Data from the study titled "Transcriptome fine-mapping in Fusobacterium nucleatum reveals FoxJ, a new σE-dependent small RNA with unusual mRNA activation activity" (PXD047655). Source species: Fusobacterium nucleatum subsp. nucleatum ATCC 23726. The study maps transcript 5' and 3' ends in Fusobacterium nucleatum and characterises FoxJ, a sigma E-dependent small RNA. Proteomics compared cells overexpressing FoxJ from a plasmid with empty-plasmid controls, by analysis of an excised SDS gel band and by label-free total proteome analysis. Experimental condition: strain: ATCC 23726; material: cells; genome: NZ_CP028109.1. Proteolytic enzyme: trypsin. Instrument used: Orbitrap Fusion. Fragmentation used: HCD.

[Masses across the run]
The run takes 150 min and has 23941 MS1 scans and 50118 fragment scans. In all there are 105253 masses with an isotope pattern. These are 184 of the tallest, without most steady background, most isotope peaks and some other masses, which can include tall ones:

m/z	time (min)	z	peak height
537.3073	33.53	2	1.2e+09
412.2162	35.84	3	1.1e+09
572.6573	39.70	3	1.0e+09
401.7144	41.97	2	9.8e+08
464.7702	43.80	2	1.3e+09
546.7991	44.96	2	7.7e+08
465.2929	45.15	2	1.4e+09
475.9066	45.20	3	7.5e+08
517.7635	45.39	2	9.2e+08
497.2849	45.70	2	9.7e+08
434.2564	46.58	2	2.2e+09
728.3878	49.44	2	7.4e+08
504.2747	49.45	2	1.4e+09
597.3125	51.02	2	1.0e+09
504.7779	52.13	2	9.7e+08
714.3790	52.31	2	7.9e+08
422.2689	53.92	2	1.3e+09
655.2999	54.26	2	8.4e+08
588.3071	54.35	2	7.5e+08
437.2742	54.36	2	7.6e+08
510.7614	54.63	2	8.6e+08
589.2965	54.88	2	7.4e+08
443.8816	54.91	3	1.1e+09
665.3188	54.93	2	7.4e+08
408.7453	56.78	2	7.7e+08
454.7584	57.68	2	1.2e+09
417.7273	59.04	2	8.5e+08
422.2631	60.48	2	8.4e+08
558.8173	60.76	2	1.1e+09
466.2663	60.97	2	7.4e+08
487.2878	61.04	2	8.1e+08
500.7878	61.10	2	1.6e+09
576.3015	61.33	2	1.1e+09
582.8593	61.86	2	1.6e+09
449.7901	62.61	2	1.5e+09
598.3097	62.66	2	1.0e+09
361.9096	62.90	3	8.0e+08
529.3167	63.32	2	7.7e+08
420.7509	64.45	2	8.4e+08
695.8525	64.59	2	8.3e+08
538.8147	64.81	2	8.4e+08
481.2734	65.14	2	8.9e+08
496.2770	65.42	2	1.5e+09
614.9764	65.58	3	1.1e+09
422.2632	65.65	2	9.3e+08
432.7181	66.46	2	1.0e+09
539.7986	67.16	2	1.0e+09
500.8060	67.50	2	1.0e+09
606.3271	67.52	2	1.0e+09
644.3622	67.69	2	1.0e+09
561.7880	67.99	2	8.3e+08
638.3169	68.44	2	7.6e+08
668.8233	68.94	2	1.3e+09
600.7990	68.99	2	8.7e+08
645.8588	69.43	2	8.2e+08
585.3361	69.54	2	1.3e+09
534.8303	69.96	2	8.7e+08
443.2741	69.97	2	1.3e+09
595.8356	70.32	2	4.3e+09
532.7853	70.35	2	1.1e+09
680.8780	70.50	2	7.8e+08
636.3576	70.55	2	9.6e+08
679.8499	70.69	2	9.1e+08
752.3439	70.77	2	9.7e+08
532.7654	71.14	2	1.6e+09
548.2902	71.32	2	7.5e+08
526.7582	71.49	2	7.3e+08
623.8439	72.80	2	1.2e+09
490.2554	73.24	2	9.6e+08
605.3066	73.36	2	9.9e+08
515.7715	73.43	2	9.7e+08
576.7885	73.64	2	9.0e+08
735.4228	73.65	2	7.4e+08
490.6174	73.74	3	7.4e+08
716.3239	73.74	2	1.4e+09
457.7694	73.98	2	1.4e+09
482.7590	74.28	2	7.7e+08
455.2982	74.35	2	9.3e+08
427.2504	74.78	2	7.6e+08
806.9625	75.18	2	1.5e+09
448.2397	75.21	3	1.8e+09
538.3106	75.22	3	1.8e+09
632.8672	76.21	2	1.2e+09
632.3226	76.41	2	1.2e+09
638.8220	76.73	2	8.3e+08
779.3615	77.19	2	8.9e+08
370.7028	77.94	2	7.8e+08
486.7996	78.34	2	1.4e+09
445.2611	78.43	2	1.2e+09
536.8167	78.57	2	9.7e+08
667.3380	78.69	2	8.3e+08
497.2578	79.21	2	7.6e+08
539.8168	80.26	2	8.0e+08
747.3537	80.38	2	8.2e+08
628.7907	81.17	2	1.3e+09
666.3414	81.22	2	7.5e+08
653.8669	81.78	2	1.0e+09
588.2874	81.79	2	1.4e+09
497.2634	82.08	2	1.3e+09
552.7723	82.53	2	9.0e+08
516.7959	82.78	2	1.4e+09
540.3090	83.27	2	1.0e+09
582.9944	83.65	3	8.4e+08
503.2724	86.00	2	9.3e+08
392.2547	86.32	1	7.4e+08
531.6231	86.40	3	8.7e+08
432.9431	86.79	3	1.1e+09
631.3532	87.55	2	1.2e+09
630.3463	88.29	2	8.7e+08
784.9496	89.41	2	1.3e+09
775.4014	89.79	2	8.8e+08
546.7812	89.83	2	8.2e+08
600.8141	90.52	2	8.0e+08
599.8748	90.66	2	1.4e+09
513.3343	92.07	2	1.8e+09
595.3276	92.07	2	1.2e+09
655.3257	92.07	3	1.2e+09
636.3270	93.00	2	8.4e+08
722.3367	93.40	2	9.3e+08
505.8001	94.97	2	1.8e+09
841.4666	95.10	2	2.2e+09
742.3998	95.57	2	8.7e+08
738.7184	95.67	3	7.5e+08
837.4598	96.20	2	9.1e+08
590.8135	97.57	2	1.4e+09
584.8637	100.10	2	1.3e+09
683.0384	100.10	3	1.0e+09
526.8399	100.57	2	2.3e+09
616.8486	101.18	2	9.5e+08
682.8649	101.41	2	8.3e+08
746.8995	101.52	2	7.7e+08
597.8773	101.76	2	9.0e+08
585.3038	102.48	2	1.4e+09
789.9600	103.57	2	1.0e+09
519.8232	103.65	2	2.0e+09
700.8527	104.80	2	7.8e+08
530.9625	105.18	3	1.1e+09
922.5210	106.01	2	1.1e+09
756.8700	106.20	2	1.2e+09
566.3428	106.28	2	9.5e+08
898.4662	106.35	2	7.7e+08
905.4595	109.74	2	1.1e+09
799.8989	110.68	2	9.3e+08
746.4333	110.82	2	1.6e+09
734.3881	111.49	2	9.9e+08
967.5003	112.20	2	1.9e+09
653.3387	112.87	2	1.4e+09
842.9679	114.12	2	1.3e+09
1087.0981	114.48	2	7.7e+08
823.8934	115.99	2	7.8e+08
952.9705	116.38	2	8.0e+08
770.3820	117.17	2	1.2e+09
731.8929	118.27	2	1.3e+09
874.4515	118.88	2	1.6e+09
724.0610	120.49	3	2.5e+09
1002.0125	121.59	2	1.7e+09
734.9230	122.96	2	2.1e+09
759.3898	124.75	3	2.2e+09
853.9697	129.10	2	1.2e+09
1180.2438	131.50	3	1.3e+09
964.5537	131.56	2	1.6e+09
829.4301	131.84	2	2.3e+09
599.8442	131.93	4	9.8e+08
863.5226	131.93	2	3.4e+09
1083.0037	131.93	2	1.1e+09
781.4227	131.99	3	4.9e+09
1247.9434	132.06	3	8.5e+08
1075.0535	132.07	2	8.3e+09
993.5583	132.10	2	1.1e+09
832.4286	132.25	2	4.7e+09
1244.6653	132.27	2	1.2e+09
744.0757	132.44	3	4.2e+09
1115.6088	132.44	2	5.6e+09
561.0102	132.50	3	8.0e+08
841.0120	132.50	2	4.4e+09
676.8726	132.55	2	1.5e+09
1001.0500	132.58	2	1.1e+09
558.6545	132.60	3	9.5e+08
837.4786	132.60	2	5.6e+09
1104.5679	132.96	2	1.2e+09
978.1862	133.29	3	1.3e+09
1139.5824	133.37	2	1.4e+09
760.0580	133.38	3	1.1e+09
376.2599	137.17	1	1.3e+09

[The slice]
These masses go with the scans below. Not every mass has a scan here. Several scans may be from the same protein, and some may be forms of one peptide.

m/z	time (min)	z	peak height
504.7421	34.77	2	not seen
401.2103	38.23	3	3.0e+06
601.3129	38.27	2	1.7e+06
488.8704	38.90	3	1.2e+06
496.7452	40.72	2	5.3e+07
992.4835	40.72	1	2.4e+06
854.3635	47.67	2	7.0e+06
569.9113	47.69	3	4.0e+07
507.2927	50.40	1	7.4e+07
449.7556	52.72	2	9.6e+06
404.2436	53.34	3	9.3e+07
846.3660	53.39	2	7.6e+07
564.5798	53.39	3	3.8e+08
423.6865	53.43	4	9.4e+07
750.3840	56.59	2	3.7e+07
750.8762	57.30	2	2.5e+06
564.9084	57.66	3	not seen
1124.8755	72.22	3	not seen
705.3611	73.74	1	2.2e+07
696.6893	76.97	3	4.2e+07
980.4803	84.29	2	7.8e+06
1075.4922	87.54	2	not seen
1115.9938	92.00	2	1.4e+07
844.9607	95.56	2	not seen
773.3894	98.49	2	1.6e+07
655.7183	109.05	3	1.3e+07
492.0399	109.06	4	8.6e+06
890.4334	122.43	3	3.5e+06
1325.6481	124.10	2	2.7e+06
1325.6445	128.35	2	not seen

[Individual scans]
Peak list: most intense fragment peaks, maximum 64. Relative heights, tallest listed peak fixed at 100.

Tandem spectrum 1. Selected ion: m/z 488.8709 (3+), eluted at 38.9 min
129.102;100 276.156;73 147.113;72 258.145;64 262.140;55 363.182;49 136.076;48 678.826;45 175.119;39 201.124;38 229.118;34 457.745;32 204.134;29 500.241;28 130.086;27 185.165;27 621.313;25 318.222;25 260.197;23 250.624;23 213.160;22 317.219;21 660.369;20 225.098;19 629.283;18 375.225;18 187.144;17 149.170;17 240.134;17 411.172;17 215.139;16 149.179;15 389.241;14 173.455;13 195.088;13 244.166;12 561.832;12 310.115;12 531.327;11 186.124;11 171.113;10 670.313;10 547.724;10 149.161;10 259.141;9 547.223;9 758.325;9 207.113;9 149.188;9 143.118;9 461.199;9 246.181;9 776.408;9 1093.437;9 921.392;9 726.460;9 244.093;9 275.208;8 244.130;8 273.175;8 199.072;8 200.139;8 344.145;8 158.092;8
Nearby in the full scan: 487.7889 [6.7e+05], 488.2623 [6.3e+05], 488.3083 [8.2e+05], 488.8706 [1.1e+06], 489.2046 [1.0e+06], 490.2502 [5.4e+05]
Best match: FSHGDYEEHGMR [high, 99%]
Matched peaks: 136.076 -> immonium Y, 158.092 -> y1-NH3, 175.119 -> y1, 207.113 -> a2, 250.624 -> y4(2+), 310.115 -> int(HGD), 363.182 -> y3, 461.199 -> y7(2+), 500.241 -> y4, 547.223 -> y9(2+), 547.724 -> y9(2+) M+1, 629.283 -> y5, 758.325 -> y6, 921.392 -> y7, 1093.437 -> y9

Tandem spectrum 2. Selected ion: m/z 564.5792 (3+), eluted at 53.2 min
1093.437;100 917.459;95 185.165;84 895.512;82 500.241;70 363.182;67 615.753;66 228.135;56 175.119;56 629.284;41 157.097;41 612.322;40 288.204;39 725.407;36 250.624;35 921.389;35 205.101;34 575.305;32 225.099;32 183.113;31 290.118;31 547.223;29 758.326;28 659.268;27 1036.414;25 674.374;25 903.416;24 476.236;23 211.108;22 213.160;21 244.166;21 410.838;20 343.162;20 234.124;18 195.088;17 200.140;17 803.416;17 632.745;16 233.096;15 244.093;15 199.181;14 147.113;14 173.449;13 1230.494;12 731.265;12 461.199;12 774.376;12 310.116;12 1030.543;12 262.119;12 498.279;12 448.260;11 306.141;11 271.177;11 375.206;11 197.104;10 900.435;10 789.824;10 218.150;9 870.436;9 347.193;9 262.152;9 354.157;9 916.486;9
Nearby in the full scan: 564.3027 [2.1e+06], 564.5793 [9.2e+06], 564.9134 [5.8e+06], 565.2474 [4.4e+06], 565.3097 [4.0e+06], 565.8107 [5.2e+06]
Compared with scan 1, the neutral mass is about 227.12 Da heavier. Recurring here: that scan's y4, y4(2+), y5, y6, y7, y7(2+), y9 and y9(2+).
Best match: LNFSHGDYEEHGMR [high, 99%]
Matched peaks: 175.119 -> y1, 195.088 -> int(HG), 197.104 -> int(SH-CO), 200.140 -> a2, 211.108 -> b2-NH3, 225.099 -> int(SH), 228.135 -> b2, 234.124 -> int(NF-CO), 250.624 -> y4(2+), 262.119 -> int(NF), 306.141 -> y5-H2O(2+), 310.116 -> int(HGD), 363.182 -> y3, 375.206 -> b3, 461.199 -> y7(2+), 500.241 -> y4, 547.223 -> y9(2+), 615.753 -> y10(2+), 629.284 -> y5, 659.268 -> y11(2+), 758.326 -> y6, 789.824 -> y13(2+), 921.389 -> y7, 1036.414 -> y8, 1093.437 -> y9, 1230.494 -> y10
Further peaks fit a co-eluting peptide: VINEVVEEAK, 2+, precursor 565.31. Ions: 147.113 -> y1, 213.160 -> b2, 218.150 -> y2, 347.193 -> y3, 476.236 -> y4, 575.305 -> y5, 674.374 -> y6, 803.416 -> y7, 917.459 -> y8, 1030.543 -> y9

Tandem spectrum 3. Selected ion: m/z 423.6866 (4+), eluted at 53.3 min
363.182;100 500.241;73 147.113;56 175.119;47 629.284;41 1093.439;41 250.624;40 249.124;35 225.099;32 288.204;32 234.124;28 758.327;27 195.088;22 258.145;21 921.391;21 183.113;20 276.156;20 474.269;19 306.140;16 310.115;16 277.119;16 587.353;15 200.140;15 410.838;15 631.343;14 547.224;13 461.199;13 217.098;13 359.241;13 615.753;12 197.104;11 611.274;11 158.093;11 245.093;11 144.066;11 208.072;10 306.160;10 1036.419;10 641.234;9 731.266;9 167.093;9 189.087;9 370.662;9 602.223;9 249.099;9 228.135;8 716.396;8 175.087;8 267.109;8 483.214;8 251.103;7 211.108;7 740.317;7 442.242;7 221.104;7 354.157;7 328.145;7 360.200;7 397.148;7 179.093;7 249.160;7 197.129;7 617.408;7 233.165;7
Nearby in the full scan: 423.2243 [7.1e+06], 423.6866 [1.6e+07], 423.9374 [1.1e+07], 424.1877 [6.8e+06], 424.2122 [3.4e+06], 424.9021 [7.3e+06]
Same neutral mass as scan 2, in a different charge state and at about the same time. The peaks in common include that scan's y5, y6, y7, y7(2+), y8, y9, y9(2+) and y10(2+).
Best match: LNFSHGDYEEHGMR [high, 99%]
Matched peaks: 158.093 -> y1-NH3, 167.093 -> int(HG-CO), 175.119 -> y1, 195.088 -> int(HG), 197.104 -> int(SH-CO), 200.140 -> a2, 211.108 -> b2-NH3, 225.099 -> int(SH), 228.135 -> b2, 249.099 -> int(EH-H2O), 250.624 -> y4(2+), 267.109 -> int(EH), 306.140 -> y5-H2O(2+), 306.160 -> y2, 310.115 -> int(HGD), 363.182 -> y3, 370.662 -> y6-H2O(2+), 397.148 -> int(SHGD), 410.838 -> y10(3+), 461.199 -> y7(2+), 483.214 -> y4-NH3, 500.241 -> y4, 547.224 -> y9(2+), 611.274 -> y5-H2O, 615.753 -> y10(2+), 629.284 -> y5, 740.317 -> y6-H2O, 758.327 -> y6, 921.391 -> y7, 1036.419 -> y8, 1093.439 -> y9

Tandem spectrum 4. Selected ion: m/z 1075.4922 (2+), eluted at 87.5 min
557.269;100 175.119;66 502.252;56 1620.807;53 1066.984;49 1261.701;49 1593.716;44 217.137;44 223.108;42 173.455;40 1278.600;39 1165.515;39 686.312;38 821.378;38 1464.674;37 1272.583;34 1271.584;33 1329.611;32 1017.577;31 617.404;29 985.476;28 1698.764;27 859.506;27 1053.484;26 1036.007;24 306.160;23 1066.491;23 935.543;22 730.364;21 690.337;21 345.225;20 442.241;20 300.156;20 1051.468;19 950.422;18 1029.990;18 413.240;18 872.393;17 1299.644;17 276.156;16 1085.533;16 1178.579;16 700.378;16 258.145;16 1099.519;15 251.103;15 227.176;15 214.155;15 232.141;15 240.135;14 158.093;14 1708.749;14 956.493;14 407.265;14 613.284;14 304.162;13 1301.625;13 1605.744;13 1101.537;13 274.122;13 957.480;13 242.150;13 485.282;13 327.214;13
Best match: LGRDDEWLNTEMGQC[Carbamidomethyl]LGR [high, 99%]
Matched peaks: 158.093 -> y1-NH3, 175.119 -> y1, 232.141 -> y2, 274.122 -> int(C[Carbamidomethyl]L), 327.214 -> b3, 345.225 -> y3, 442.241 -> b4, 557.269 -> b5, 686.312 -> b6, 690.337 -> y6, 821.378 -> y7, 872.393 -> b7, 950.422 -> y8, 957.480 -> a8, 985.476 -> b8, 1051.468 -> y9, 1066.491 -> p-H2O(2+), 1066.984 -> p-NH3(2+), 1099.519 -> b9, 1165.515 -> y10, 1278.600 -> y11, 1329.611 -> b11, 1464.674 -> y12, 1593.716 -> y13, 1708.749 -> y14

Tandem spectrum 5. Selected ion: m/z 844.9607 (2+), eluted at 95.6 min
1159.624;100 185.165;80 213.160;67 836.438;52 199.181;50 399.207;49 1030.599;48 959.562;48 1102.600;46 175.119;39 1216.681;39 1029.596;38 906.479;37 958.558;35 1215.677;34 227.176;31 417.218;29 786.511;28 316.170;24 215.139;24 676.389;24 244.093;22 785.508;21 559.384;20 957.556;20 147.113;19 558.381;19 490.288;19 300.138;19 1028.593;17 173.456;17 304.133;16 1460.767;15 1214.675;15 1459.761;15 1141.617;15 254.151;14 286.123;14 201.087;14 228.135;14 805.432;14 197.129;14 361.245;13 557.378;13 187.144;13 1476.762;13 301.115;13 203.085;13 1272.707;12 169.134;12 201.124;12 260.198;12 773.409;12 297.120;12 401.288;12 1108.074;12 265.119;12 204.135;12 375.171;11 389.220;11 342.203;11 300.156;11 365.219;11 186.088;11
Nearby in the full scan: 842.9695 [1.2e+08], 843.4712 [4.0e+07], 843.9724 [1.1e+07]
Best match: IVCTIGPVTESVETLK [high, 99%]
Matched peaks: 147.113 -> y1, 169.134 -> int(PV-CO), 185.165 -> a2, 187.144 -> int(TI-CO), 197.129 -> int(PV), 201.124 -> int(VT), 203.085 -> int(VC), 213.160 -> b2, 215.139 -> int(TI), 254.151 -> int(GPV), 260.198 -> y2, 286.123 -> int(VCT-H2O), 304.133 -> int(VCT), 316.170 -> b3, 361.245 -> y3, 375.171 -> int(CTIG), 389.220 -> a4, 399.207 -> b4-H2O, 417.218 -> b4, 490.288 -> y4, 676.389 -> y6, 805.432 -> y7, 906.479 -> y8, 1102.600 -> y10, 1141.617 -> y11-H2O, 1159.624 -> y11, 1272.707 -> y12, 1476.762 -> y14

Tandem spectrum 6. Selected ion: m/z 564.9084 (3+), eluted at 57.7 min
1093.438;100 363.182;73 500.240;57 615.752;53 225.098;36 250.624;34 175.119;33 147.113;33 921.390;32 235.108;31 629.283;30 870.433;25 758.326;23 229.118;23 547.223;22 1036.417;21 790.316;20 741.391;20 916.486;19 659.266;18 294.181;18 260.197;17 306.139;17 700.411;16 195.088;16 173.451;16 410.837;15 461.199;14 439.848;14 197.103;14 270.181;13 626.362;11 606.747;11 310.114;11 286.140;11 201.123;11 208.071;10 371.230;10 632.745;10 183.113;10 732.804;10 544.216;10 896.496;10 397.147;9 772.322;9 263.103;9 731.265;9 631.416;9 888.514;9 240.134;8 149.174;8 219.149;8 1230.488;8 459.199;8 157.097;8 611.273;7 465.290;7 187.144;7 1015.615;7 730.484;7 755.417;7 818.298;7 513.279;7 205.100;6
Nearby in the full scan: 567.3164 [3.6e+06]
Against scan 3, the neutral mass is about 0.99 Da heavier. Recurring here: scan 3's y5, y6, y7, y7(2+), y8, y9, y9(2+) and y10(2+). Moved by the same mass: scan 3's b2 to 229.118.
Best match: LN[Deamidated]FSHGDYEEHGMR [high, 99%]
Matched peaks: 175.119 -> y1, 195.088 -> int(HG), 197.103 -> int(SH-CO), 201.123 -> a2, 225.098 -> int(SH), 229.118 -> b2, 235.108 -> int(FS), 250.624 -> y4(2+), 263.103 -> int(N[Deamidated]F), 306.139 -> y5-H2O(2+), 310.114 -> int(HGD), 363.182 -> y3, 397.147 -> int(SHGD), 439.848 -> y11(3+), 461.199 -> y7(2+), 500.240 -> y4, 547.223 -> y9(2+), 606.747 -> y10-H2O(2+), 611.273 -> y5-H2O, 615.752 -> y10(2+), 629.283 -> y5, 659.266 -> y11(2+), 732.804 -> y12(2+), 758.326 -> y6, 772.322 -> b7, 790.316 -> y13(2+), 921.390 -> y7, 1036.417 -> y8, 1093.438 -> y9, 1230.488 -> y10

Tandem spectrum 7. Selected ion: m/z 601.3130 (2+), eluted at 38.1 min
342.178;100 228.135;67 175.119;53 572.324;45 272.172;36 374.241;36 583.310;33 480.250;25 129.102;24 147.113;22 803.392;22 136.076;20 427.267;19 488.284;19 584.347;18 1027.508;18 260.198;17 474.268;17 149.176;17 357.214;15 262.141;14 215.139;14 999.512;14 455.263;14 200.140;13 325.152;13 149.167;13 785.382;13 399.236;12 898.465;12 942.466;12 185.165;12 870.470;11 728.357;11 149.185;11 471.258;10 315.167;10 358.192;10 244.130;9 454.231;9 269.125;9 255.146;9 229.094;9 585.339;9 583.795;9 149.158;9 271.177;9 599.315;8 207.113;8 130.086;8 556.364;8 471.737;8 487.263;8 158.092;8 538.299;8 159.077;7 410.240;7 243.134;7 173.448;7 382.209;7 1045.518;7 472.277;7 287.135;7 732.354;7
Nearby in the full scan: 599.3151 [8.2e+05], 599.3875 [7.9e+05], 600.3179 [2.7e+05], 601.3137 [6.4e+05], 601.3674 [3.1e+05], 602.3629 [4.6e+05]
Best match: LERAEEGLER [high, 99%]
Matched peaks: 158.092 -> y1-NH3, 175.119 -> y1, 215.139 -> a2, 243.134 -> b2, 287.135 -> y2-NH3, 382.209 -> b3-NH3, 399.236 -> b3, 471.737 -> y8-NH3(2+), 474.268 -> y4, 480.250 -> y8(2+), 599.315 -> b5, 728.357 -> b6, 732.354 -> y6, 785.382 -> b7, 803.392 -> y7, 870.470 -> a8, 898.465 -> b8, 942.466 -> y8-NH3, 999.512 -> a9, 1027.508 -> b9

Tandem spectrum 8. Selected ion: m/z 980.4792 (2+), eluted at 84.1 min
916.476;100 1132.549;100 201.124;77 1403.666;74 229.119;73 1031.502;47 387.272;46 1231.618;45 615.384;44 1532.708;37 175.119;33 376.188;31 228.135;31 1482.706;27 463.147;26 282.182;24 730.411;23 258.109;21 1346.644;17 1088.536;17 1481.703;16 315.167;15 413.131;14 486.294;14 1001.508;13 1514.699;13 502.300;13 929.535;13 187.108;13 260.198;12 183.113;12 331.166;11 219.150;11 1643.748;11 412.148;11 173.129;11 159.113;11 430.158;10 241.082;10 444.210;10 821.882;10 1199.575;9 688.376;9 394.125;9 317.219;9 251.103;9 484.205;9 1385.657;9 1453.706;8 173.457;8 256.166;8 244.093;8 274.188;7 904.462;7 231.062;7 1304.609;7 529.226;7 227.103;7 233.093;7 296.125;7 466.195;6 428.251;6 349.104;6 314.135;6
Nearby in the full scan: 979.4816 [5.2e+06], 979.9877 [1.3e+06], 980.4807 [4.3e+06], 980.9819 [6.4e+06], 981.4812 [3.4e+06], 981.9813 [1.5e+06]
Best match: ISVQEGDVTDGEDLDLVR [high, 99%]
Matched peaks: 159.113 -> int(SV-CO), 173.129 -> a2, 175.119 -> y1, 183.113 -> b2-H2O, 187.108 -> int(SV), 201.124 -> b2, 228.135 -> int(VQ), 229.119 -> int(DL), 258.109 -> int(QE), 274.188 -> y2, 282.182 -> b3-H2O, 315.167 -> int(SVQ), 387.272 -> y3, 428.251 -> b4, 430.158 -> int(QEGD), 444.210 -> int(SVQE), 502.300 -> y4, 615.384 -> y5, 730.411 -> y6, 821.882 -> y15-H2O(2+), 916.476 -> y8, 1031.502 -> y9, 1132.549 -> y10, 1231.618 -> y11, 1346.644 -> y12, 1385.657 -> y13-H2O, 1403.666 -> y13, 1514.699 -> y14-H2O, 1532.708 -> y14, 1643.748 -> y15-NH3
Further peaks fit a co-eluting peptide: DDYSYVQSPTDNQWIK, 2+, precursor 979.95. Ions: 231.062 -> b2, 260.198 -> y2, 394.125 -> b3, 688.376 -> y5, 1001.508 -> y8, 1088.536 -> y9

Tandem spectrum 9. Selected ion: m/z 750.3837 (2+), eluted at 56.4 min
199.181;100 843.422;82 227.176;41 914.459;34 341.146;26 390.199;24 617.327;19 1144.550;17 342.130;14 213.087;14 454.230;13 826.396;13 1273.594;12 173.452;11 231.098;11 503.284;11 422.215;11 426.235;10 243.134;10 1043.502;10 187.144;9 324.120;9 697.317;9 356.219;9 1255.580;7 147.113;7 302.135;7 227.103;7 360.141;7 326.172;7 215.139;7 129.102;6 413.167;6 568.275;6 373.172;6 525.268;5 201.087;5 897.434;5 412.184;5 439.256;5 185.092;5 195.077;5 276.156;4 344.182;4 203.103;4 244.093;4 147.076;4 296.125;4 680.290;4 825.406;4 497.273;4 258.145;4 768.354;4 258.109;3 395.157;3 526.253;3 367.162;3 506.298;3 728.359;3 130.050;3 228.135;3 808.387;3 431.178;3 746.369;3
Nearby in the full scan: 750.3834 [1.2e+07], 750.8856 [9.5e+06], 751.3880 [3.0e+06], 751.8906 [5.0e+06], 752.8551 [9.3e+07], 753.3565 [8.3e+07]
Best match: LIETEAPENINEK [high, 99%]
Matched peaks: 129.102 -> y1-H2O, 147.113 -> y1, 199.181 -> a2, 201.087 -> int(EA), 203.103 -> int(ET-CO), 213.087 -> int(ET-H2O), 215.139 -> int(IE-CO), 227.103 -> int(PE), 227.176 -> b2, 228.135 -> int(NI), 231.098 -> int(ET), 243.134 -> int(IE), 244.093 -> int(EN), 258.145 -> y2-H2O, 276.156 -> y2, 302.135 -> int(TEA), 326.172 -> int(IET-H2O), 341.146 -> int(PEN), 342.130 -> int(ETE-H2O), 344.182 -> int(IET), 356.219 -> b3, 360.141 -> int(ETE), 373.172 -> y3-NH3, 390.199 -> y3, 412.184 -> int(APEN), 422.215 -> y7(2+), 431.178 -> int(ETEA), 439.256 -> b4-H2O, 454.230 -> int(PENI), 503.284 -> y4, 568.275 -> int(PENIN), 617.327 -> y5, 697.317 -> int(PENINE), 728.359 -> y6-H2O, 746.369 -> y6, 825.406 -> y7-H2O, 826.396 -> y7-NH3, 843.422 -> y7, 897.434 -> y8-NH3, 914.459 -> y8, 1043.502 -> y9, 1144.550 -> y10, 1255.580 -> y11-H2O, 1273.594 -> y11

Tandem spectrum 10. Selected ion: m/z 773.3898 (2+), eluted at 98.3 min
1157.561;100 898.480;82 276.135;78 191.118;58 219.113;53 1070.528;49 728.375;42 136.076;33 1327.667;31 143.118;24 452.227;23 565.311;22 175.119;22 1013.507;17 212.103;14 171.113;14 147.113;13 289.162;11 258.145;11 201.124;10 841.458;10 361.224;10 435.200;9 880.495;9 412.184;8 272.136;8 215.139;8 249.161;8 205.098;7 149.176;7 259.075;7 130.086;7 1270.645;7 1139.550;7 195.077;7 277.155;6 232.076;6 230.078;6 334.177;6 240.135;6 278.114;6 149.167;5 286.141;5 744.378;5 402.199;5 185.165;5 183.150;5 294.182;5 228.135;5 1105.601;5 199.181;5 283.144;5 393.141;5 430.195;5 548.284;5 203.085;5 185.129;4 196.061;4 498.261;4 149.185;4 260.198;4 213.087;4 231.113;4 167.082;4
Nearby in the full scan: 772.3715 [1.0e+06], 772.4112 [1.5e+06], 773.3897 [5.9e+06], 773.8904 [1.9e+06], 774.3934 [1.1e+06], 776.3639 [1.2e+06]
Best match: AFGLSGDGLYLYNR [high, 99%]
Matched peaks: 136.076 -> immonium Y, 143.118 -> int(GL-CO), 171.113 -> int(GL), 175.119 -> y1, 191.118 -> a2, 201.124 -> int(LS), 205.098 -> int(FG), 219.113 -> b2, 230.078 -> int(GDG), 240.135 -> int(GLS-H2O), 249.161 -> int(LY-CO), 258.145 -> int(GLS), 272.136 -> y2-NH3, 276.135 -> b3, 277.155 -> int(LY), 278.114 -> int(YN), 286.141 -> int(DGL), 289.162 -> y2, 334.177 -> int(GLY), 435.200 -> y3-NH3, 452.227 -> y3, 548.284 -> y4-NH3, 565.311 -> y4, 728.375 -> y5, 841.458 -> y6, 898.480 -> y7, 1013.507 -> y8, 1070.528 -> y9, 1139.550 -> y10-H2O, 1157.561 -> y10, 1270.645 -> y11, 1327.667 -> y12

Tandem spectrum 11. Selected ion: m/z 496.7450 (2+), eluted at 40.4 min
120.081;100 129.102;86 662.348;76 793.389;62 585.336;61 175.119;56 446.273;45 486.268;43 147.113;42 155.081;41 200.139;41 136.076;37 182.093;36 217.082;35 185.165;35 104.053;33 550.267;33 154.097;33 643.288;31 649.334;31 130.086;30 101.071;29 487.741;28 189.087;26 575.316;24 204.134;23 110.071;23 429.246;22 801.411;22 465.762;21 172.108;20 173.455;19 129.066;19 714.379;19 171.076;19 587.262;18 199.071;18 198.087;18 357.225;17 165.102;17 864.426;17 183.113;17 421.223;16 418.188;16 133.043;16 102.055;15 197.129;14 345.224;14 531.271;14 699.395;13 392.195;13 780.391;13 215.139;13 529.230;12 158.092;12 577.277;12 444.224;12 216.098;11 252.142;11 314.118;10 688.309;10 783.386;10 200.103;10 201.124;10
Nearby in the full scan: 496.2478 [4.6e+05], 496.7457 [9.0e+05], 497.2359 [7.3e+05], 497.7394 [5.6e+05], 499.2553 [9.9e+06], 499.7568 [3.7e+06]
Best match: QAMSETGIR [high, 99%]
Matched peaks: 101.071 -> a1, 102.055 -> immonium E, 104.053 -> immonium M, 158.092 -> y1-NH3, 172.108 -> a2, 175.119 -> y1, 182.093 -> b2-H2O, 200.103 -> b2, 314.118 -> b3-NH3, 345.224 -> y3, 429.246 -> y4-NH3, 446.273 -> y4, 487.741 -> p-H2O(2+), 575.316 -> y5, 662.348 -> y6, 793.389 -> y7, 864.426 -> y8

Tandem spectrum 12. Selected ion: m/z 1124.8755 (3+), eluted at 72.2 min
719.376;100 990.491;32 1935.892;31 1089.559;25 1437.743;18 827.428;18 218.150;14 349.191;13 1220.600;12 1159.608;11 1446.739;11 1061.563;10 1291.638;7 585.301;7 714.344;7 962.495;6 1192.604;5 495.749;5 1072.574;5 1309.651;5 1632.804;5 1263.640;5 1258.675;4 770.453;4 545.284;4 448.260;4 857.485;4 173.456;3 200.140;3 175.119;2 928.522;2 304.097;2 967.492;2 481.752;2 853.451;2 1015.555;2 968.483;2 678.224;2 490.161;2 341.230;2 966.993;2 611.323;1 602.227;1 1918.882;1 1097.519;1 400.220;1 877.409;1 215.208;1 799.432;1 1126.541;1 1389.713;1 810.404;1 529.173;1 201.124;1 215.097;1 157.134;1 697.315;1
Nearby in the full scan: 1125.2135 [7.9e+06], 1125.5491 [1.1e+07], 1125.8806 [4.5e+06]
Best match: YFENEAKTDDKN[Deamidated]AIVWASLGQIYMNFFR picked at isotope +1 [medium, 75%]; else YFEN[Deamidated]EAKTDDKNAIVWASLGQIYMNFFR picked at isotope +1 [very low, 10%]
Matched peaks under the best match: 175.119 -> y1, 495.749 -> y7(2+), 697.315 -> y5-NH3, 714.344 -> y5, 877.409 -> y6, 990.491 -> y7, 1309.651 -> y22(2+), 1446.739 -> y12, 1632.804 -> y13

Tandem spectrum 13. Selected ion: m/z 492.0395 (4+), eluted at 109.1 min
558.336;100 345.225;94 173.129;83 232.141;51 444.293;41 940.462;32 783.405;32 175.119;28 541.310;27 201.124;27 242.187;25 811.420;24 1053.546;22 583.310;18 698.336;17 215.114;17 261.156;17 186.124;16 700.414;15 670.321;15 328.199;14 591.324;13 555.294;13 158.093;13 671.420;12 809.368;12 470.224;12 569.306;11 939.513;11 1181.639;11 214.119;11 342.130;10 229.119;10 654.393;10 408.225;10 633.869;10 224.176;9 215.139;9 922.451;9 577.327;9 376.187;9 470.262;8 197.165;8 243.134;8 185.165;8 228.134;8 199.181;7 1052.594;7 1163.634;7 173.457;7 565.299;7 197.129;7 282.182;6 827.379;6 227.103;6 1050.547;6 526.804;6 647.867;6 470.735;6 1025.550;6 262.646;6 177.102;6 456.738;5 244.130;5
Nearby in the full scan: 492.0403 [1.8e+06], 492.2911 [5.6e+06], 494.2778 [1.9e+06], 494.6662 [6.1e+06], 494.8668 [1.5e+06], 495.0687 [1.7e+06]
Best match: KLPEDKLDIEIINVLGR [fairly high, 85%]; else KLPEDKLDIELINVLGR [very low, 10%]
Leucine and isoleucine cannot be told apart here.
Matched peaks under the best match: 158.093 -> y1-NH3, 175.119 -> y1, 186.124 -> int(NV-CO), 201.124 -> int(LD-CO), 214.119 -> int(NV), 215.114 -> y2-NH3, 215.139 -> int(IE-CO), 224.176 -> b2-H2O, 227.103 -> int(PE), 228.134 -> int(IN), 229.119 -> int(LD), 232.141 -> y2, 242.187 -> b2, 243.134 -> int(IE), 244.130 -> int(DK), 328.199 -> y3-NH3, 342.130 -> int(PED), 345.225 -> y3, 444.293 -> y4, 470.224 -> int(PEDK), 470.262 -> b8(2+), 526.804 -> b9(2+), 541.310 -> y5-NH3, 558.336 -> y5, 565.299 -> b5-H2O, 583.310 -> b5, 591.324 -> b10(2+), 647.867 -> b11(2+), 654.393 -> y6-NH3, 671.420 -> y6, 698.336 -> int(PEDKLD), 939.513 -> b8, 1052.594 -> b9, 1163.634 -> b10-H2O, 1181.639 -> b10

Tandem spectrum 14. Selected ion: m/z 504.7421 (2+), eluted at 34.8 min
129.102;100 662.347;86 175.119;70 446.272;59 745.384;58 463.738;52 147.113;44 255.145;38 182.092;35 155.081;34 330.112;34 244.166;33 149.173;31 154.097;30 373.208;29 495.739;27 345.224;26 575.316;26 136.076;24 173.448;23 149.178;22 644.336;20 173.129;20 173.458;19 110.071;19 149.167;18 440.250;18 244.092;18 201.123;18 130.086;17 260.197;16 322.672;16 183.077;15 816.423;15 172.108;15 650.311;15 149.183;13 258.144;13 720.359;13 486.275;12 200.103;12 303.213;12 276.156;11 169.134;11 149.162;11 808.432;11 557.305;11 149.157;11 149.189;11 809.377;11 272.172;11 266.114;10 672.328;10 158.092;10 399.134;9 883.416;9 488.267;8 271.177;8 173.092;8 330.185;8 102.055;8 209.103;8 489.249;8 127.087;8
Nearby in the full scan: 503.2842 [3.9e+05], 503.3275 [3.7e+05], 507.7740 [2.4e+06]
Compared with scan 11, the neutral mass is about 15.99 Da heavier. Recurring here: that scan's b2, y1, y3, y4, y5 and y6. Shifted by that mass: scan 11's y7 to 809.377.
Best match: QAM[Oxidation]SETGIR [high, 99%]
Matched peaks: 102.055 -> immonium E, 158.092 -> y1-NH3, 172.108 -> a2, 175.119 -> y1, 182.092 -> b2-H2O, 183.077 -> b2-NH3, 200.103 -> b2, 271.177 -> y2-NH3, 322.672 -> y6-H2O(2+), 330.112 -> b3-NH3, 345.224 -> y3, 446.272 -> y4, 495.739 -> p-H2O(2+), 557.305 -> y5-H2O, 575.316 -> y5, 644.336 -> y6-H2O, 662.347 -> y6, 745.384 -> y7-CH4SO, 809.377 -> y7, 816.423 -> y8-CH4SO

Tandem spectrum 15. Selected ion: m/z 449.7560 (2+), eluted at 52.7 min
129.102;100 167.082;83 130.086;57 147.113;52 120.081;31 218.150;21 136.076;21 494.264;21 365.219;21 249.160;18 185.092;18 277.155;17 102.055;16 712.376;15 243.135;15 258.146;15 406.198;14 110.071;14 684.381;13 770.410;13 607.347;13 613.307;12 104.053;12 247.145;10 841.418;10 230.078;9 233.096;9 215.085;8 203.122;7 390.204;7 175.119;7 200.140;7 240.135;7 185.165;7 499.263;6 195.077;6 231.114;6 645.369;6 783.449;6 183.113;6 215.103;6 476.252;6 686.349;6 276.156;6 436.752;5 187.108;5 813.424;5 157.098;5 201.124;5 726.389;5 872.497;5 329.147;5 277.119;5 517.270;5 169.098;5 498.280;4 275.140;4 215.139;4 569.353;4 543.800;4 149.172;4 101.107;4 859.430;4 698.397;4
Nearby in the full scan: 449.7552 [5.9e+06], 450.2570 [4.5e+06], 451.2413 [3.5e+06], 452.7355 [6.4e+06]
Best match: KYLEFAK [high, 99%]
Matched peaks: 101.107 -> a1, 102.055 -> immonium E, 120.081 -> immonium F, 129.102 -> y1-H2O, 130.086 -> y1-NH3, 136.076 -> immonium Y, 147.113 -> y1, 200.140 -> y2-H2O, 201.124 -> y2-NH3, 218.150 -> y2, 275.140 -> b2-NH3, 365.219 -> y3, 390.204 -> int(LEF), 406.198 -> int(YLE), 476.252 -> y4-H2O, 494.264 -> y4, 517.270 -> b4-NH3, 607.347 -> y5, 770.410 -> y6

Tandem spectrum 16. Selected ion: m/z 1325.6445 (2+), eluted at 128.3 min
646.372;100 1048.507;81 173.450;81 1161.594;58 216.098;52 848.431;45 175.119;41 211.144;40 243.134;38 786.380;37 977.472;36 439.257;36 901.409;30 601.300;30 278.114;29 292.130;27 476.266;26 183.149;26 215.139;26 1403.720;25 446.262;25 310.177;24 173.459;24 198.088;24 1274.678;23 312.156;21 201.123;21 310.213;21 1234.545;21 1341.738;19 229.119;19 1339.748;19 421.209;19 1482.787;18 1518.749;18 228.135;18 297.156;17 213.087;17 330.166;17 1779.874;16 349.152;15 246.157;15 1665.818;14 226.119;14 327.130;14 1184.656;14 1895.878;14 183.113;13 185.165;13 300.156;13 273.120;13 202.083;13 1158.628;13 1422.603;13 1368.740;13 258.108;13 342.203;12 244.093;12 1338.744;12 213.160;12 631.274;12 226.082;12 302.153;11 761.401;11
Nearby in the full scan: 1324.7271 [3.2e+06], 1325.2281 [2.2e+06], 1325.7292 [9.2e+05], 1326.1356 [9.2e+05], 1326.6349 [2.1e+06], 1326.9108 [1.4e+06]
Best match: IESQEGLNNFDEILEASDGIMVAR [fairly high, 95%]; else IESQEGLNNFDEILAESDGIMVAR [very low, 5%]
The peaks leave doubt about the order of one residue pair.
Matched peaks under the best match: 175.119 -> y1, 215.139 -> a2, 243.134 -> b2, 246.157 -> y2, 300.156 -> int(EGL), 302.153 -> int(GIM), 312.156 -> b3-H2O, 330.166 -> b3, 476.266 -> y4, 646.372 -> y6, 761.401 -> y7, 848.431 -> y8, 1048.507 -> y10, 1161.594 -> y11, 1274.678 -> y12, 1403.720 -> y13, 1518.749 -> y14, 1665.818 -> y15, 1779.874 -> y16

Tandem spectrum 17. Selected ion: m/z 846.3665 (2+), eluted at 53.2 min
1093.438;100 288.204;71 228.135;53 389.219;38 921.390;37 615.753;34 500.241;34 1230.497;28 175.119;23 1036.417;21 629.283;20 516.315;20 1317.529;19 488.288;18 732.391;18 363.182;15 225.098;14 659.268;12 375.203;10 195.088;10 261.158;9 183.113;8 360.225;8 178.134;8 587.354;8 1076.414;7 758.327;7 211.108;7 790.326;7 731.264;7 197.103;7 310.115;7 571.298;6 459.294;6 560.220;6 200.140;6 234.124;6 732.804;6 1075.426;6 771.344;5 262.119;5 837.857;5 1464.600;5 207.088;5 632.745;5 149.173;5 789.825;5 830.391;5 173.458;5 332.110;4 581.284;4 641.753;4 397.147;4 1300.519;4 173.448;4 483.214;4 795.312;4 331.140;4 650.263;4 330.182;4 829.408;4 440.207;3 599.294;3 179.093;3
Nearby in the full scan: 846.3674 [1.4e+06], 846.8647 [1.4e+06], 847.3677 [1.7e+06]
The same neutral mass as scan 3, at another charge and at about the same time. The peaks in common include that scan's y3, y4, y5, y6, y7, y8, y9 and y10(2+).
Best match: LNFSHGDYEEHGMR [high, 99%]
Matched peaks: 175.119 -> y1, 195.088 -> int(HG), 197.103 -> int(SH-CO), 200.140 -> a2, 207.088 -> int(SH-H2O), 211.108 -> b2-NH3, 225.098 -> int(SH), 228.135 -> b2, 234.124 -> int(NF-CO), 262.119 -> int(NF), 310.115 -> int(HGD), 363.182 -> y3, 375.203 -> b3, 397.147 -> int(SHGD), 483.214 -> y4-NH3, 500.241 -> y4, 571.298 -> a5, 581.284 -> b5-H2O, 599.294 -> b5, 615.753 -> y10(2+), 629.283 -> y5, 650.263 -> y11-H2O(2+), 659.268 -> y11(2+), 732.804 -> y12(2+), 758.327 -> y6, 771.344 -> b7, 789.825 -> y13(2+), 790.326 -> y13(2+) M+1, 837.857 -> p-NH3(2+), 921.390 -> y7, 1036.417 -> y8, 1075.426 -> y9-H2O, 1076.414 -> y9-NH3, 1093.438 -> y9, 1230.497 -> y10, 1317.529 -> y11, 1464.600 -> y12

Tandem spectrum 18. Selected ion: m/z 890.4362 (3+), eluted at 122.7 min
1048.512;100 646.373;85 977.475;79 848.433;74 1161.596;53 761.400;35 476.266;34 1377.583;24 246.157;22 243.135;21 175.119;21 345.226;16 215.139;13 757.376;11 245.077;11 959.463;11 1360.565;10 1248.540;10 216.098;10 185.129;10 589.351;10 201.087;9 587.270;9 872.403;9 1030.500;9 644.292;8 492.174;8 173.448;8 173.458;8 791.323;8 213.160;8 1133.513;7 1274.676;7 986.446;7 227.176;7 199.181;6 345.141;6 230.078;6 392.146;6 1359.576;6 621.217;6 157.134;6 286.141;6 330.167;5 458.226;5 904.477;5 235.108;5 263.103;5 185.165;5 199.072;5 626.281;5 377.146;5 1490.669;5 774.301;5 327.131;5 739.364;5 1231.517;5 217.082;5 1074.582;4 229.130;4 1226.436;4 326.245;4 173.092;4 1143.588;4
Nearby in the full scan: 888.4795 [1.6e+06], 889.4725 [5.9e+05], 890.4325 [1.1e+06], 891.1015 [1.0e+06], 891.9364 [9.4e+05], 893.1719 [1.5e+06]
Best match: IESQEGLN[Deamidated]NFDEILEASDGIM[Oxidation]VAR picked at isotope +2 [medium, 75%]; else IESQEGLNN[Deamidated]FDEILEASDGIM[Oxidation]VAR picked at isotope +2 [very low, 10%]
Matched peaks under the best match: 175.119 -> y1, 215.139 -> a2, 229.130 -> y2-NH3, 243.135 -> b2, 246.157 -> y2, 286.141 -> int(GLN[Deamidated]), 327.131 -> int(ESQ-H2O), 330.167 -> b3, 345.141 -> int(ESQ), 345.226 -> y3, 377.146 -> int(N[Deamidated]NF), 392.146 -> int(FDE), 458.226 -> b4, 492.174 -> int(N[Deamidated]NFD), 587.270 -> b5, 626.281 -> b6-H2O, 644.292 -> b6, 739.364 -> b7-H2O, 757.376 -> b7, 872.403 -> b8, 986.446 -> b9, 1133.513 -> b10, 1231.517 -> b11-NH3, 1248.540 -> b11, 1359.576 -> b12-H2O, 1360.565 -> b12-NH3, 1377.583 -> b12, 1490.669 -> b13

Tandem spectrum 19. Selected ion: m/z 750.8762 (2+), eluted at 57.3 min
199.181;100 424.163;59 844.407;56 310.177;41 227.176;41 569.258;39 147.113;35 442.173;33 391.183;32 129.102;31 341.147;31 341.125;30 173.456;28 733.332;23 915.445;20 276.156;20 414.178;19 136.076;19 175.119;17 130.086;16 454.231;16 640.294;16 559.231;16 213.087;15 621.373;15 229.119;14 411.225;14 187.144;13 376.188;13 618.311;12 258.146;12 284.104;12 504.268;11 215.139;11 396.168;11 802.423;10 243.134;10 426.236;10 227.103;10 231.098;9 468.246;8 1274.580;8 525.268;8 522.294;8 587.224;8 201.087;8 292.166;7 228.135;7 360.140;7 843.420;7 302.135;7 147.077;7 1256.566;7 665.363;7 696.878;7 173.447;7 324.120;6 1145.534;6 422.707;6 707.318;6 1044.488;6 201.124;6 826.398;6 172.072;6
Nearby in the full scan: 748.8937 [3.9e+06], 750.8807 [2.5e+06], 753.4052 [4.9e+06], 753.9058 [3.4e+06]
Against scan 9, this peptide measures about 0.99 Da heavier. Recurring here: that scan's b2, y1 and y2. Shifted by that mass, divided by the ion's charge: scan 9's y3 to 391.183, y4 to 504.268, y5 to 618.311, y7 to 844.407, y7(2+) to 422.707.
Best match: LIETEAPENIN[Deamidated]EK [high, 99%]
Matched peaks: 129.102 -> y1-H2O, 130.086 -> y1-NH3, 147.113 -> y1, 199.181 -> a2, 227.176 -> b2, 258.146 -> y2-H2O, 276.156 -> y2, 302.135 -> int(TEA), 341.147 -> int(PEN), 360.140 -> int(ETE), 391.183 -> y3, 422.707 -> y7(2+), 454.231 -> int(PENI), 504.268 -> y4, 569.258 -> int(PENIN[Deamidated]), 618.311 -> y5, 826.398 -> y7-H2O, 844.407 -> y7, 915.445 -> y8, 1044.488 -> y9, 1145.534 -> y10, 1256.566 -> y11-H2O, 1274.580 -> y11

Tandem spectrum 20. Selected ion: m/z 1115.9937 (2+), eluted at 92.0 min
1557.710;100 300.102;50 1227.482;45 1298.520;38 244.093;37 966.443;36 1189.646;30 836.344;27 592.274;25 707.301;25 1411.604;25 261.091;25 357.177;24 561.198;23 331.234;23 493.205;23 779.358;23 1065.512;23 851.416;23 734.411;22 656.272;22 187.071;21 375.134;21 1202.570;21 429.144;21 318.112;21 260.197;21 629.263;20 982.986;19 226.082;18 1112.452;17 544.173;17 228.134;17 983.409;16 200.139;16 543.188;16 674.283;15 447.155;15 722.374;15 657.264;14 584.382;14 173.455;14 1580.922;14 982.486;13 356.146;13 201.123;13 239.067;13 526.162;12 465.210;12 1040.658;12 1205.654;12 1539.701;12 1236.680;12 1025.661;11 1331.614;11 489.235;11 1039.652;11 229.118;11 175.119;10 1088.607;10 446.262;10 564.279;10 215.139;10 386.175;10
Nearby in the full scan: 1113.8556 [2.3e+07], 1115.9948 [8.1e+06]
Best match: EGMENIPEEHVDEFEDALK [high, 99%]
Matched peaks: 187.071 -> b2, 200.139 -> int(NI-CO), 226.082 -> int(EN-H2O), 228.134 -> int(NI), 244.093 -> int(EN), 260.197 -> y2, 261.091 -> int(ME), 300.102 -> b3-H2O, 318.112 -> b3, 331.234 -> y3, 356.146 -> int(PEE), 357.177 -> int(ENI), 375.134 -> int(MEN), 429.144 -> b4-H2O, 446.262 -> y4, 447.155 -> b4, 493.205 -> int(PEEH), 543.188 -> b5-H2O, 544.173 -> b5-NH3, 561.198 -> b5, 592.274 -> int(PEEHV), 656.272 -> b6-H2O, 674.283 -> b6, 707.301 -> int(PEEHVD), 722.374 -> y6, 779.358 -> y13(2+), 851.416 -> y7, 966.443 -> y8, 1065.512 -> y9, 1202.570 -> y10, 1331.614 -> y11, 1539.701 -> y13-H2O, 1557.710 -> y13

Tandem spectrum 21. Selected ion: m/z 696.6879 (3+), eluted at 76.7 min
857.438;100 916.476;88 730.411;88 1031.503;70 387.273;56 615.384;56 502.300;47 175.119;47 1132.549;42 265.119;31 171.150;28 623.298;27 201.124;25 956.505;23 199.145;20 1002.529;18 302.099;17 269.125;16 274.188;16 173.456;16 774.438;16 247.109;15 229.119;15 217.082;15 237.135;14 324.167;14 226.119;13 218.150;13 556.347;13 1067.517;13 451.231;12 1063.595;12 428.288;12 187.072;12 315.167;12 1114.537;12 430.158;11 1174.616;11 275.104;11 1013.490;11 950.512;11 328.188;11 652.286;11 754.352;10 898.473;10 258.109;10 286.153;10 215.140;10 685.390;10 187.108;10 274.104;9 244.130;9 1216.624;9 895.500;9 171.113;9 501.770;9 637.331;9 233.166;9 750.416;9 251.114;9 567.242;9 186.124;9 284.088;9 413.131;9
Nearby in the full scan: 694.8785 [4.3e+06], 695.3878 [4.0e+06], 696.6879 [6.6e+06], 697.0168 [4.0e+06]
Against scan 8, this peptide measures about 128.10 Da heavier. Shared peaks include that scan's y2, y3, y4, y5, y6, y8, y9 and y10. Moved by the same mass: scan 8's b4 to 556.347 (b5 here).
Best match: KISVQEGDVTDGEDLDLVR [high, 99%]
Matched peaks: 175.119 -> y1, 187.072 -> int(EG), 187.108 -> int(SV), 201.124 -> int(IS), 217.082 -> int(TD), 229.119 -> int(DL), 258.109 -> int(QE), 274.104 -> int(TDG), 274.188 -> y2, 284.088 -> int(EGD-H2O), 302.099 -> int(EGD), 315.167 -> int(SVQ), 328.188 -> int(DLV), 387.273 -> y3, 428.288 -> b4, 430.158 -> int(QEGD), 502.300 -> y4, 556.347 -> b5, 615.384 -> y5, 685.390 -> b6, 730.411 -> y6, 857.438 -> b8, 898.473 -> y8-H2O, 916.476 -> y8, 956.505 -> b9, 1013.490 -> y9-H2O, 1031.503 -> y9, 1114.537 -> y10-H2O, 1132.549 -> y10

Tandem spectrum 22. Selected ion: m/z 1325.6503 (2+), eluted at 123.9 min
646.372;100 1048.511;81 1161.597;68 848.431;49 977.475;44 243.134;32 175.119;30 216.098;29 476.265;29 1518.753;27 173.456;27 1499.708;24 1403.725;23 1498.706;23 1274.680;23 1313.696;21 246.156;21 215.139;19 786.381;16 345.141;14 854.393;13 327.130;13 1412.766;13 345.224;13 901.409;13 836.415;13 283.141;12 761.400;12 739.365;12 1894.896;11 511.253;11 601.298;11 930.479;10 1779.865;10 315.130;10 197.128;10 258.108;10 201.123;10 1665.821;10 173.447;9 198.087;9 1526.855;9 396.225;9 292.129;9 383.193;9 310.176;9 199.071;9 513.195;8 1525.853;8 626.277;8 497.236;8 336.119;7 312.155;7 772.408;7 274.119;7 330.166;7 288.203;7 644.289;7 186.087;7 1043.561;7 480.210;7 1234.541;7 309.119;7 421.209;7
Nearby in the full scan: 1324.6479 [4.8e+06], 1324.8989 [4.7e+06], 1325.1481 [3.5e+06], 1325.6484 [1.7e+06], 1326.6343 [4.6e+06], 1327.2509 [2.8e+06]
Same precursor as scan 16, but 4 min earlier. The peaks in common include that scan's y8, y10, y11, y12, y13, y14, y15 and y16.
Best match: IESQEGLNNFDEILEASDGIMVAR [fairly high, 85%]
Matched peaks: 175.119 -> y1, 198.087 -> int(SQ-H2O), 215.139 -> a2, 216.098 -> int(SQ), 243.134 -> b2, 246.156 -> y2, 258.108 -> int(QE), 312.155 -> b3-H2O, 315.130 -> int(QEG), 327.130 -> int(ESQ-H2O), 330.166 -> b3, 345.141 -> int(ESQ), 345.224 -> y3, 476.265 -> y4, 626.277 -> b6-H2O, 644.289 -> b6, 646.372 -> y6, 739.365 -> b7-H2O, 761.400 -> y7, 848.431 -> y8, 854.393 -> b8-NH3, 1048.511 -> y10, 1161.597 -> y11, 1274.680 -> y12, 1403.725 -> y13, 1518.753 -> y14, 1665.821 -> y15, 1779.865 -> y16

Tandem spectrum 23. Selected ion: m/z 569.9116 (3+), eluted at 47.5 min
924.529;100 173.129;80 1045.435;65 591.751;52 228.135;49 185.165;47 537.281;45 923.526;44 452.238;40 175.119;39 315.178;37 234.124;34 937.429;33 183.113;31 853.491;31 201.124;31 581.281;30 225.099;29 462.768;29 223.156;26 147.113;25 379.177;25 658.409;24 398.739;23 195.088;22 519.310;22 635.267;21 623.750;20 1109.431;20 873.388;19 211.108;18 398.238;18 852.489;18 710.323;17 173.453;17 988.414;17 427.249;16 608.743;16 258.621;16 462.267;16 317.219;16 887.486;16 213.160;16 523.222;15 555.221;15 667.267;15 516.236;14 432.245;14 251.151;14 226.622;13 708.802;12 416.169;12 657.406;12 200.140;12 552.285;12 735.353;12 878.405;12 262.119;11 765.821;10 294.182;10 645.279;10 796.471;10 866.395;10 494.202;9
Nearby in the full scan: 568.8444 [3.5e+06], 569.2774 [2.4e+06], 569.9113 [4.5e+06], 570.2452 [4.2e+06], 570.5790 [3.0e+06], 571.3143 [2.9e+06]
Against scan 17, this peptide measures about 15.99 Da heavier. Shared peaks include scan 17's b2 and y1. Moved by the same mass, divided by the ion's charge: that scan's y3 to 379.177, y4 to 516.236, y5 to 645.279, y9 to 1109.431, y10(2+) to 623.750.
Best match: LNFSHGDYEEHGM[Oxidation]R [high, 99%]
Matched peaks: 175.119 -> y1, 200.140 -> a2, 211.108 -> b2-NH3, 226.622 -> y4-CH4SO(2+), 228.135 -> b2, 258.621 -> y4(2+), 315.178 -> y3-CH4SO, 379.177 -> y3, 452.238 -> y4-CH4SO, 494.202 -> y12(3+), 516.236 -> y4, 523.222 -> b9-H2O(2+), 555.221 -> y9(2+), 581.281 -> b5-H2O, 591.751 -> y10-CH4SO(2+), 623.750 -> y10(2+), 635.267 -> y11-CH4SO(2+), 645.279 -> y5, 667.267 -> y11(2+), 710.323 -> y6-CH4SO, 873.388 -> y7-CH4SO, 988.414 -> y8-CH4SO, 1045.435 -> b9-H2O, 1109.431 -> y9

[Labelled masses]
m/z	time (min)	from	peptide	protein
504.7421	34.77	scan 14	QAM[Oxidation]SETGIR	pyk
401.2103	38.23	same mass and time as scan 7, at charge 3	LERAEEGLER	Tetratricopeptide repeat protein (D5RA72)
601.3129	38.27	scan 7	LERAEEGLER	Tetratricopeptide repeat protein (D5RA72)
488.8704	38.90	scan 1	FSHGDYEEHGMR	pyk
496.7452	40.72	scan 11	QAMSETGIR	pyk
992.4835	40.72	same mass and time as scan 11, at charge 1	QAMSETGIR	pyk
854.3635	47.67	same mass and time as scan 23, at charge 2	LNFSHGDYEEHGM[Oxidation]R	pyk
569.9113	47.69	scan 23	LNFSHGDYEEHGM[Oxidation]R	pyk
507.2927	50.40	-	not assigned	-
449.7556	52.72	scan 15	KYLEFAK	Tetratricopeptide repeat protein (D5RA72)
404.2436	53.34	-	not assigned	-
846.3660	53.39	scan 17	LNFSHGDYEEHGMR	pyk
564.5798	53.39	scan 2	LNFSHGDYEEHGMR	pyk
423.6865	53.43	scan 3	LNFSHGDYEEHGMR	pyk
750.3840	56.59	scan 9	LIETEAPENINEK	Tetratricopeptide repeat protein (D5RA72)
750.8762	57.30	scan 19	LIETEAPENIN[Deamidated]EK	Tetratricopeptide repeat protein (D5RA72)
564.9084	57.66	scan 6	LN[Deamidated]FSHGDYEEHGMR	pyk
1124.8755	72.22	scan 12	YFENEAKTDDKN[Deamidated]AIVWASLGQIYMNFFR picked at isotope +1 (uncertain)	Tetratricopeptide repeat protein (D5RA72)
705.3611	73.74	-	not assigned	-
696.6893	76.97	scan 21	KISVQEGDVTDGEDLDLVR	Tetratricopeptide repeat protein (D5RA72)
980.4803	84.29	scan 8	ISVQEGDVTDGEDLDLVR	Tetratricopeptide repeat protein (D5RA72)
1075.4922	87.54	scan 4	LGRDDEWLNTEMGQC[Carbamidomethyl]LGR	Tetratricopeptide repeat protein (D5RA72)
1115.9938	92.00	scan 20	EGMENIPEEHVDEFEDALK	Tetratricopeptide repeat protein (D5RA72)
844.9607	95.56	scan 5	IVCTIGPVTESVETLK	pyk
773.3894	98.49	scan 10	AFGLSGDGLYLYNR	Tetratricopeptide repeat protein (D5RA72)
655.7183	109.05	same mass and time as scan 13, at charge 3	KLPEDKLDIEIINVLGR	Tetratricopeptide repeat protein (D5RA72)
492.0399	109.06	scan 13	KLPEDKLDIEIINVLGR	Tetratricopeptide repeat protein (D5RA72)
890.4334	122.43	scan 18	IESQEGLN[Deamidated]NFDEILEASDGIM[Oxidation]VAR picked at isotope +2 (uncertain)	a variant or close relative of pyk
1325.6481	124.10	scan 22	IESQEGLNNFDEILEASDGIMVAR	a variant or close relative of pyk
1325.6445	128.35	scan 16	IESQEGLNNFDEILEASDGIMVAR	a variant or close relative of pyk

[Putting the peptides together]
- Scans 1, 2, 3, 5, 6, 11, 14, 16, 17, 18, 22 and 23: 5 peptides of Pyruvate kinase (pyk, D5RFQ4) or of its close relatives.
- Scans 4, 7, 8, 9, 10, 12, 13, 15, 19, 20 and 21: 10 peptides of Tetratricopeptide repeat protein (HMPREF0397_0107, D5RA72). These scans cover residues 27-43, 103-130, 137-149, 206-233, 245-258, 280-298 and 311-336 of its 345 residues.